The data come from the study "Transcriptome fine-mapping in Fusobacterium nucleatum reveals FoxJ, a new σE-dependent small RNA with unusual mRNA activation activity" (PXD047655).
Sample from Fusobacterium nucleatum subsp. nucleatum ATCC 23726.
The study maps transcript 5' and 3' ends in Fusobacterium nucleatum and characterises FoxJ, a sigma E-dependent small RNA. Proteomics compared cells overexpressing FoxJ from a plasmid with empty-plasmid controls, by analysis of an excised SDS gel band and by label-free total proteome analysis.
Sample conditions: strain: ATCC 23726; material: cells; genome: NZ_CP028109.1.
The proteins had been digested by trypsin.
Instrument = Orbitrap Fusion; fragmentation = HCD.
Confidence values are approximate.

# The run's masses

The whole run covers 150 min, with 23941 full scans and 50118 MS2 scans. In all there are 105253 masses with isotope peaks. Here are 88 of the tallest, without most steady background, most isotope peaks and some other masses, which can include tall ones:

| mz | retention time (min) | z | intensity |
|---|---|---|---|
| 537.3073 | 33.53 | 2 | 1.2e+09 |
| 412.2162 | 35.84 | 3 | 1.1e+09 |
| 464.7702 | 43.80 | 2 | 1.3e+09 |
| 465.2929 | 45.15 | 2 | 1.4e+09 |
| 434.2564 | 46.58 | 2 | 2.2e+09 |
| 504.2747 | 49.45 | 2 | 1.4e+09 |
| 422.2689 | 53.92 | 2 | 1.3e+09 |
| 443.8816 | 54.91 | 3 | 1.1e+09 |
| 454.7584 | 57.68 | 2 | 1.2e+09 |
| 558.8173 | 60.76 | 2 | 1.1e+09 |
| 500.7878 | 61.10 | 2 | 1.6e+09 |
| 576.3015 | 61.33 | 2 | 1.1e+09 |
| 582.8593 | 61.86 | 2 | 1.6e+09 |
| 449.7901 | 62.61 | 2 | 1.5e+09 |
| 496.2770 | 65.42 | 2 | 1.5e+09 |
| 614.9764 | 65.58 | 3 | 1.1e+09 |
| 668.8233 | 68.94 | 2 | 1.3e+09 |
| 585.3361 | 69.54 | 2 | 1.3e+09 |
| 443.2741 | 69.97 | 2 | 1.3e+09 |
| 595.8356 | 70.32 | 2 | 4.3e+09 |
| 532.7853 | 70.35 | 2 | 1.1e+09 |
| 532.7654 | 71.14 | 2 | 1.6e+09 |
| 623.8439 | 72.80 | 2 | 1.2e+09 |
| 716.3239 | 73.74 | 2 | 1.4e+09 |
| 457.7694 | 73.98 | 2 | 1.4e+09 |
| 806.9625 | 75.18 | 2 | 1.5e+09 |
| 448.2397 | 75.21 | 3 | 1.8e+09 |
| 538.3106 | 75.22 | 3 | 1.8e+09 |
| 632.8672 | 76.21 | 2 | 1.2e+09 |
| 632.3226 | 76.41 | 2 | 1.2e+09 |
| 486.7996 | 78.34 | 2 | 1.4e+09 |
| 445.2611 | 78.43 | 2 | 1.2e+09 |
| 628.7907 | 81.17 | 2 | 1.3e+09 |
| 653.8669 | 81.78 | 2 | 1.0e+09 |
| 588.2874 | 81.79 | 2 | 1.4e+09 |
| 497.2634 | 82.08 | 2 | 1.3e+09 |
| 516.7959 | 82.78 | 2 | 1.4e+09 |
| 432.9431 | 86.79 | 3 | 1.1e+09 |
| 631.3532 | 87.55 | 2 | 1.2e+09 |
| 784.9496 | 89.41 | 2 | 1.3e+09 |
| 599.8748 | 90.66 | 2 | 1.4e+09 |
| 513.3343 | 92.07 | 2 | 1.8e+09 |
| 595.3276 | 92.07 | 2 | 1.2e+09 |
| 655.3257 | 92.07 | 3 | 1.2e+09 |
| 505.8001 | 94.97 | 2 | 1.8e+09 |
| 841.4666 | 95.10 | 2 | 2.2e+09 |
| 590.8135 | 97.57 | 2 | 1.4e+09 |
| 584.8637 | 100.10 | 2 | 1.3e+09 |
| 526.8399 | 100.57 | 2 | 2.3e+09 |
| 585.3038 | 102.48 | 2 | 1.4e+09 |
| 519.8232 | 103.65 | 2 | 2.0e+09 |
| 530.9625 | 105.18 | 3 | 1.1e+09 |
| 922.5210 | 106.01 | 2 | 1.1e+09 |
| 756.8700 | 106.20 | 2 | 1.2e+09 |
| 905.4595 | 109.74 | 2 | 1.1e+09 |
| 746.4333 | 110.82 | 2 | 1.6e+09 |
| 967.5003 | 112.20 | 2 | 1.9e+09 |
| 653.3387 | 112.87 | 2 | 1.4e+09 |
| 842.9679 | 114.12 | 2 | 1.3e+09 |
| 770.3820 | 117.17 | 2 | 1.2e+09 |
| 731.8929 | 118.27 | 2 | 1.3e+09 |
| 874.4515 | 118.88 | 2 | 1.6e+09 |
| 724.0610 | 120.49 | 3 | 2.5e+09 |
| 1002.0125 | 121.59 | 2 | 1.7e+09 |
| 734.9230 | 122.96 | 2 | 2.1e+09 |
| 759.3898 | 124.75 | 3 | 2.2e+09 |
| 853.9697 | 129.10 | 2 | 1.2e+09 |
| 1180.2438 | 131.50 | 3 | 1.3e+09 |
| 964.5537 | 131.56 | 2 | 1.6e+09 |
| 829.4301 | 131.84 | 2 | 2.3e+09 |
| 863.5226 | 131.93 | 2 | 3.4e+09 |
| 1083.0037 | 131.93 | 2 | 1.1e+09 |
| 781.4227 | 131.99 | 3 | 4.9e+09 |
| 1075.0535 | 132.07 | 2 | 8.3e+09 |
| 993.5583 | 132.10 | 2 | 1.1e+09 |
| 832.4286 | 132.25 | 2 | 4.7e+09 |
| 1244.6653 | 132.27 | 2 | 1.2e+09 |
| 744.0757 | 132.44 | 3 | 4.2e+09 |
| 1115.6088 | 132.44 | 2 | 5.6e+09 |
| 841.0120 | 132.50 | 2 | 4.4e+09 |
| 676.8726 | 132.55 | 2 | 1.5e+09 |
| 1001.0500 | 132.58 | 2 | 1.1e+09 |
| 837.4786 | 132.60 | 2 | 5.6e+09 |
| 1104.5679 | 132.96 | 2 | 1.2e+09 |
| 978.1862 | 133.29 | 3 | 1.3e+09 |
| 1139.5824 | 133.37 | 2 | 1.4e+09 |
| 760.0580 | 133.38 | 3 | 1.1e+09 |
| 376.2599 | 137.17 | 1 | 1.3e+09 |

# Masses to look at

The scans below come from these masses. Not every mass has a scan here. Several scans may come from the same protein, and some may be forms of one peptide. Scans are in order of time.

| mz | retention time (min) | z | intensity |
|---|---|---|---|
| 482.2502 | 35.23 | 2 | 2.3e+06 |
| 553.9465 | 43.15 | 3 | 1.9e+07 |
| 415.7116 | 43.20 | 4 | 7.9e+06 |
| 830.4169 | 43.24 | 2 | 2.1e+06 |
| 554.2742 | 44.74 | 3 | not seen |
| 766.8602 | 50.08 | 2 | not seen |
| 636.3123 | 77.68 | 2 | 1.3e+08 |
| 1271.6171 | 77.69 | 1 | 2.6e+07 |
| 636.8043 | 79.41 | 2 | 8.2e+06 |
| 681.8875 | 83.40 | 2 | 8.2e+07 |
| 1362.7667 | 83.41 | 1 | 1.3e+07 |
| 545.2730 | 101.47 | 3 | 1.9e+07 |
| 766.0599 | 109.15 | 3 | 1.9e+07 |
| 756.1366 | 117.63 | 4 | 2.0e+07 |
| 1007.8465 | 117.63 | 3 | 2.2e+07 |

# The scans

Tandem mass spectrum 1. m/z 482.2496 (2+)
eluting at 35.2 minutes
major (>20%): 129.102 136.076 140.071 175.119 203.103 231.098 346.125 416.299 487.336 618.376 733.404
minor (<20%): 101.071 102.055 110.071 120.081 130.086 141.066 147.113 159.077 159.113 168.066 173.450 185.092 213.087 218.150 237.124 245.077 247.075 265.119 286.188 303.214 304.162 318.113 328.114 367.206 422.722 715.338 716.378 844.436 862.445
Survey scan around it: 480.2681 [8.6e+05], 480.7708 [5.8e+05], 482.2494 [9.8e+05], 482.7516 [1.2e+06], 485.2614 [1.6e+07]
Best match: TEDMALKR
Posterior probability: 99%
From: Transcriptional regulator, MarR family (HMPREF0397_0330, D5RAU5)
Peak annotations:
102.055  imm. E
175.119  y1
203.103  a2
213.087  b2-H2O
231.098  b2
245.077  int ED
247.075  int DM
286.188  y2-NH3
303.214  y2
318.113  int DMA
328.114  b3-H2O
346.125  b3
367.206  y6^2+
416.299  y3
422.722  y7-H2O^2+
487.336  y4
618.376  y5
716.378  y6-NH3
733.404  y6
844.436  y7-H2O
862.445  y7

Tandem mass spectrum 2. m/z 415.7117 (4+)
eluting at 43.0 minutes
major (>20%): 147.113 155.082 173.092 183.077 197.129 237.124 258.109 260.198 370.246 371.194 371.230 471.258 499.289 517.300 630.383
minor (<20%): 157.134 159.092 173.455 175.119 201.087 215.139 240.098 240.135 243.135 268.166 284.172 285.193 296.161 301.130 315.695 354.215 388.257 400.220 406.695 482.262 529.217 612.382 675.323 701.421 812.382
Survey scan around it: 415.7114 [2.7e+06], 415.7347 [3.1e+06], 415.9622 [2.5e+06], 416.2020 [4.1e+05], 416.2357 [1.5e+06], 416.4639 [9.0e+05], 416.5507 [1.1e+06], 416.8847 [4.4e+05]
Best match: KGVDALTYHNNYHK
Posterior probability: 99%
From: Transcriptional regulator, MarR family (HMPREF0397_0330, D5RAU5)
Peak annotations:
147.113  y1
268.166  b3-NH3
284.172  y2
285.193  b3
400.220  b4
406.695  y6^2+
471.258  b5
675.323  y5
812.382  y6

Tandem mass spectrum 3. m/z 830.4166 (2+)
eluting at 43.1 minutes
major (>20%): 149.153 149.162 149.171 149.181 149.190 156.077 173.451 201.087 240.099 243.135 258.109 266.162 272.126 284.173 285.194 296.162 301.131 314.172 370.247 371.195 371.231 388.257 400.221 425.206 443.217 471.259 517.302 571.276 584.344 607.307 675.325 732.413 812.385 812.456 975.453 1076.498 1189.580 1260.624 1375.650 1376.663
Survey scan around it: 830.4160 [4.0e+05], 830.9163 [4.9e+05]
Same neutral mass as scan 2, in a different charge state and at about the same time. Shared peaks include scan 2's b3, b4, b5, y2, y5 and y6.
Best match: KGVDALTYHNNYHK
Posterior probability: 99%
From: Transcriptional regulator, MarR family (HMPREF0397_0330, D5RAU5)
Peak annotations:
266.162  y2-H2O
272.126  int GVD
284.173  y2
285.194  b3
400.221  b4
471.259  b5
584.344  b6
607.307  b11^2+
675.325  y5
812.385  y6
975.453  y7
1076.498  y8
1189.580  y9
1260.624  y10
1375.650  y11
1376.663  b12

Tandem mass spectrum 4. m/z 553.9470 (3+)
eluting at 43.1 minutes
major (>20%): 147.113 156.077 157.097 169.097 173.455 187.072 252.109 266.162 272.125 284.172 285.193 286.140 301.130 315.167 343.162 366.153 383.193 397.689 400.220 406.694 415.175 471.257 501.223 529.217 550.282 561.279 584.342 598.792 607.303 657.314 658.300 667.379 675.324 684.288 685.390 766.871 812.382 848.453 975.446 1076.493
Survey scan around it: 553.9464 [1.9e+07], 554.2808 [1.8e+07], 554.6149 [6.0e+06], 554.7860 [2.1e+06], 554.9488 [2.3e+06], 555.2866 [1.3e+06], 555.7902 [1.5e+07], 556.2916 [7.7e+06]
The same neutral mass as scan 3, at another charge and at about the same time. The peaks in common include scan 3's b5, b6, b11^2+, y2, y5, y6, y7 and y8.
Best match: KGVDALTYHNNYHK
Posterior probability: 99%
From: Transcriptional regulator, MarR family (HMPREF0397_0330, D5RAU5)
Peak annotations:
147.113  y1
157.097  int GV
169.097  b2-NH3
187.072  int DA
252.109  int HN
266.162  y2-H2O
272.125  int GVD
284.172  y2
285.193  b3
286.140  int VDA
301.130  int YH
343.162  int GVDA
366.153  int HNN
383.193  b4-NH3
400.220  b4
406.694  y6^2+
415.175  int YHN
471.257  b5
529.217  int YHNN
550.282  b10^2+
561.279  y4
584.342  b6
598.792  b11-NH3^2+
607.303  b11^2+
658.300  y5-NH3
667.379  b7-H2O
675.324  y5
685.390  b7
812.382  y6
848.453  b8
975.446  y7
1076.493  y8

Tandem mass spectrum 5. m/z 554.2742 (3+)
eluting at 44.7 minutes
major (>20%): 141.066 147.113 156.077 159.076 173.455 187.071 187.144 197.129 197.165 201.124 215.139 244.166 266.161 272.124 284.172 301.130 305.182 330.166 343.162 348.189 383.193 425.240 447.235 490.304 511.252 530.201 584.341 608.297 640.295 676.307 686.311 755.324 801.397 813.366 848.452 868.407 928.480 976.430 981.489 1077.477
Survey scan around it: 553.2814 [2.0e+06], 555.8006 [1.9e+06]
Against scan 4, this peptide measures about 0.98 Da heavier. Recurring here: scan 4's b6, b8, y1 and y2. Shifted by that mass: scan 4's y5 to 676.307, y6 to 813.366, y7 to 976.430, y8 to 1077.477.
Best match: KGVDALTYHNN[Deamidated]YHK
Posterior probability: 60%
Could also be: KGVDALTYHN[Deamidated]NYHK (prob. 40%)
Too few site-determining ions to place the modification firmly.
From: Transcriptional regulator, MarR family (HMPREF0397_0330, D5RAU5)
Peak annotations, assuming the first:
147.113  y1
266.161  y2-H2O
272.124  int GVD
284.172  y2
343.162  int GVDA
383.193  b4-NH3
447.235  y3
530.201  int YHNN[Deamidated]
584.341  b6
676.307  y5
813.366  y6
848.452  b8
976.430  y7
1077.477  y8

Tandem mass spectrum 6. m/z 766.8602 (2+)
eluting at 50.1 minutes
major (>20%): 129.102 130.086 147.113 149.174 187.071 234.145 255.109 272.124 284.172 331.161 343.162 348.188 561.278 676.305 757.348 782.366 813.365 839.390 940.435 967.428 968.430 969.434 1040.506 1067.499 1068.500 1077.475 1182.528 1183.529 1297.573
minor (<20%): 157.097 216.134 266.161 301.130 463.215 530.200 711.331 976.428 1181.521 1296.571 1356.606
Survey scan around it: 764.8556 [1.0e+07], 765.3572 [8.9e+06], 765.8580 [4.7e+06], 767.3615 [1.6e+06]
Against scan 4, the neutral mass is about 127.11 Da lighter. Shared peaks include scan 4's y1, y2 and y4.
Best match: GVDALTYHN[Deamidated]NYHK
Posterior probability: 98%
From: Transcriptional regulator, MarR family (HMPREF0397_0330, D5RAU5)
Peak annotations:
129.102  a2
130.086  y1-NH3
147.113  y1
157.097  b2
266.161  y2-H2O
272.124  b3
284.172  y2
343.162  b4
530.200  int YHN[Deamidated]N
561.278  y4
676.305  y5
813.365  y6
976.428  y7
1077.475  y8

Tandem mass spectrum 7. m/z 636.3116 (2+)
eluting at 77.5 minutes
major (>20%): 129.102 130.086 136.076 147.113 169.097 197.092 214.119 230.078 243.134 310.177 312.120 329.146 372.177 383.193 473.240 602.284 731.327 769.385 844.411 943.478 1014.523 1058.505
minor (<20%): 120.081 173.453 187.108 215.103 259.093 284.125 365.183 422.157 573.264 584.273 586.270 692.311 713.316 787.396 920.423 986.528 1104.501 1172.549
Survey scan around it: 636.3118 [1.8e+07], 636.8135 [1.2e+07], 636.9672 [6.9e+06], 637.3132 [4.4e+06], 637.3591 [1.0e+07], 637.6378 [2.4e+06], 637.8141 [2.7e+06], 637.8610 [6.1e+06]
Best match: VNDVLEEYYK
Posterior probability: 99%
From: Transcriptional regulator, MarR family (HMPREF0397_0330, D5RAU5)
Peak annotations:
129.102  y1-H2O
130.086  y1-NH3
136.076  imm. Y
147.113  y1
187.108  int DV-CO
197.092  b2-NH3
214.119  b2
215.103  int DV
230.078  int ND
243.134  int LE
259.093  int EE
310.177  y2
312.120  b3-NH3
329.146  b3
372.177  int LEE
422.157  int EEY
473.240  y3
584.273  y4-H2O
602.284  y4
713.316  y5-H2O
731.327  y5
844.411  y6
943.478  y7
1058.505  y8
1172.549  y9

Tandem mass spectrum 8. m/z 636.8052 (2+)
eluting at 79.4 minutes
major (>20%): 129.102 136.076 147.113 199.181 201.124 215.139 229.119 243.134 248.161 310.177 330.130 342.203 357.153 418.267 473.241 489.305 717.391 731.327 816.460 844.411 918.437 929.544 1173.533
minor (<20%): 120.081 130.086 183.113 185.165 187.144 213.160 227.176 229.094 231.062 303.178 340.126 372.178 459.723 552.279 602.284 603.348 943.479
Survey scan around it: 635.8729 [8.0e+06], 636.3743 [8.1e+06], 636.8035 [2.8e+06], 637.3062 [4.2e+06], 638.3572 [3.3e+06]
Relative to scan 7, the neutral mass is about 0.99 Da heavier. Shared peaks include scan 7's y1, y2, y3, y4, y5, y6 and y7. Moved by the same mass: scan 7's b3 to 330.130, y9 to 1173.533.
Best match: VN[Deamidated]DVLEEYYK
Posterior probability: 99%
From: Transcriptional regulator, MarR family (HMPREF0397_0330, D5RAU5)
Peak annotations:
129.102  y1-H2O
130.086  y1-NH3
136.076  imm. Y
147.113  y1
310.177  y2
330.130  b3
342.203  int VLE
372.178  int LEE
473.241  y3
602.284  y4
731.327  y5
844.411  y6
943.479  y7
1173.533  y9

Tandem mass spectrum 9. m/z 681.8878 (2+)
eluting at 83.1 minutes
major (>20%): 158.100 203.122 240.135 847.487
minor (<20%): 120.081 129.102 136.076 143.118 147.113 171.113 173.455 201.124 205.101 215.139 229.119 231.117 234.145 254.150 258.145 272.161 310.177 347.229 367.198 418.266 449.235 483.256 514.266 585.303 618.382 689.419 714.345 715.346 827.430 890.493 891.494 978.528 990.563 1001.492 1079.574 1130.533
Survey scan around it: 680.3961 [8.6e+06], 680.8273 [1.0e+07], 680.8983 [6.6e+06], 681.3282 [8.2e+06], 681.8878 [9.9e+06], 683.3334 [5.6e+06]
Best match: IGITMGTATVAISK
Posterior probability: 99%
From: Transcriptional regulator, MarR family (HMPREF0397_0330, D5RAU5)
Peak annotations:
129.102  y1-H2O
143.118  a2
147.113  y1
171.113  b2
234.145  y2
254.150  int GIT-H2O
272.161  int GIT
347.229  y3
418.266  y4
618.382  y6
689.419  y7
847.487  y9
978.528  y10
1079.574  y11

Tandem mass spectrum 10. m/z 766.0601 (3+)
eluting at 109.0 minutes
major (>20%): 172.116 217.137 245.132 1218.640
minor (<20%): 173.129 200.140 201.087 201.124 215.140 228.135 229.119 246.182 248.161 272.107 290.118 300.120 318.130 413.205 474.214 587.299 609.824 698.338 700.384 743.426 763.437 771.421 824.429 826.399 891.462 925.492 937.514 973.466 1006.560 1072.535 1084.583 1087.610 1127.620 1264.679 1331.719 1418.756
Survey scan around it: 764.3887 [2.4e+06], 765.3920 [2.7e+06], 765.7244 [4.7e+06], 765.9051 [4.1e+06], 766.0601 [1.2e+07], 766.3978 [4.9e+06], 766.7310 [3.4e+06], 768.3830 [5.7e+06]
Best match: MIMASITESIPDKDLEQFVK picked at isotope +1
Posterior probability: 90%
From: Transcriptional regulator, MarR family (HMPREF0397_0330, D5RAU5)
Peak annotations:
173.129  int SI-CO
201.124  int SI
215.140  int IT
217.137  a2
229.119  int DL
245.132  b2
246.182  y2
272.107  int MAS-H2O
290.118  int MAS
300.120  int TES-H2O
318.130  int TES
413.205  int SIPD
609.824  y10^2+
698.338  int PDKDLE
763.437  y6
1006.560  y8
1218.640  y10
1331.719  y11
1418.756  y12

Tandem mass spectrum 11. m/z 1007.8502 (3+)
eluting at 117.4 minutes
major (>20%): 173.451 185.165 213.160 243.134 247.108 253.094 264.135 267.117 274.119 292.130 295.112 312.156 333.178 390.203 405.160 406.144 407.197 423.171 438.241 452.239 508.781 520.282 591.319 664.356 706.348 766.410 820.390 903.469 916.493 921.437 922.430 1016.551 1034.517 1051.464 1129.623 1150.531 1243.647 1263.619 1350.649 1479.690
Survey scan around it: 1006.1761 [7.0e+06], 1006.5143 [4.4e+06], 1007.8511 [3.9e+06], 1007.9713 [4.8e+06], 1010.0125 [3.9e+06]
Best match: ALTHTELHIIESIGENTQLTMNELADK
Posterior probability: 90%
From: Transcriptional regulator, MarR family (HMPREF0397_0330, D5RAU5)
Peak annotations:
333.178  y3
452.239  b8^2+
508.781  b9^2+
664.356  b12-H2O^2+
766.410  b7
820.390  y7
903.469  b8
921.437  y8
1016.551  b9
1034.517  y9
1263.619  y11

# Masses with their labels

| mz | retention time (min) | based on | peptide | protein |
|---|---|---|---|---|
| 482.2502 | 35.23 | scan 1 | TEDMALKR | Transcriptional regulator, MarR family (D5RAU5) |
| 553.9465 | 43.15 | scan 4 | KGVDALTYHNNYHK | Transcriptional regulator, MarR family (D5RAU5) |
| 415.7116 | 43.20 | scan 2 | KGVDALTYHNNYHK | Transcriptional regulator, MarR family (D5RAU5) |
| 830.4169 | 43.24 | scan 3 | KGVDALTYHNNYHK | Transcriptional regulator, MarR family (D5RAU5) |
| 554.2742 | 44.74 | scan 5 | KGVDALTYHNN[Deamidated]YHK (site uncertain) | Transcriptional regulator, MarR family (D5RAU5) |
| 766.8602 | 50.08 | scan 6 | GVDALTYHN[Deamidated]NYHK | Transcriptional regulator, MarR family (D5RAU5) |
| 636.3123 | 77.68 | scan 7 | VNDVLEEYYK | Transcriptional regulator, MarR family (D5RAU5) |
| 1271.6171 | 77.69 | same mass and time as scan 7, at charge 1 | VNDVLEEYYK | Transcriptional regulator, MarR family (D5RAU5) |
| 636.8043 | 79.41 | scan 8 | VN[Deamidated]DVLEEYYK | Transcriptional regulator, MarR family (D5RAU5) |
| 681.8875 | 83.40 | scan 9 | IGITMGTATVAISK | Transcriptional regulator, MarR family (D5RAU5) |
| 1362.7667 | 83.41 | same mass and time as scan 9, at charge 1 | IGITMGTATVAISK | Transcriptional regulator, MarR family (D5RAU5) |
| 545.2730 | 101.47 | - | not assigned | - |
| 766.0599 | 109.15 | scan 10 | MIMASITESIPDKDLEQFVK picked at isotope +1 | Transcriptional regulator, MarR family (D5RAU5) |
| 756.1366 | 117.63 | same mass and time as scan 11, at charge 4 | ALTHTELHIIESIGENTQLTMNELADK | Transcriptional regulator, MarR family (D5RAU5) |
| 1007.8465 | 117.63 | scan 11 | ALTHTELHIIESIGENTQLTMNELADK | Transcriptional regulator, MarR family (D5RAU5) |

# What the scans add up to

- Scans 1, 2, 3, 4, 5, 6, 7, 8, 9, 10 and 11: 7 peptides of Transcriptional regulator, MarR family (HMPREF0397_0330, D5RAU5). These scans cover residues 8-17, 22-29, 33-73 and 99-132 of its 225 residues.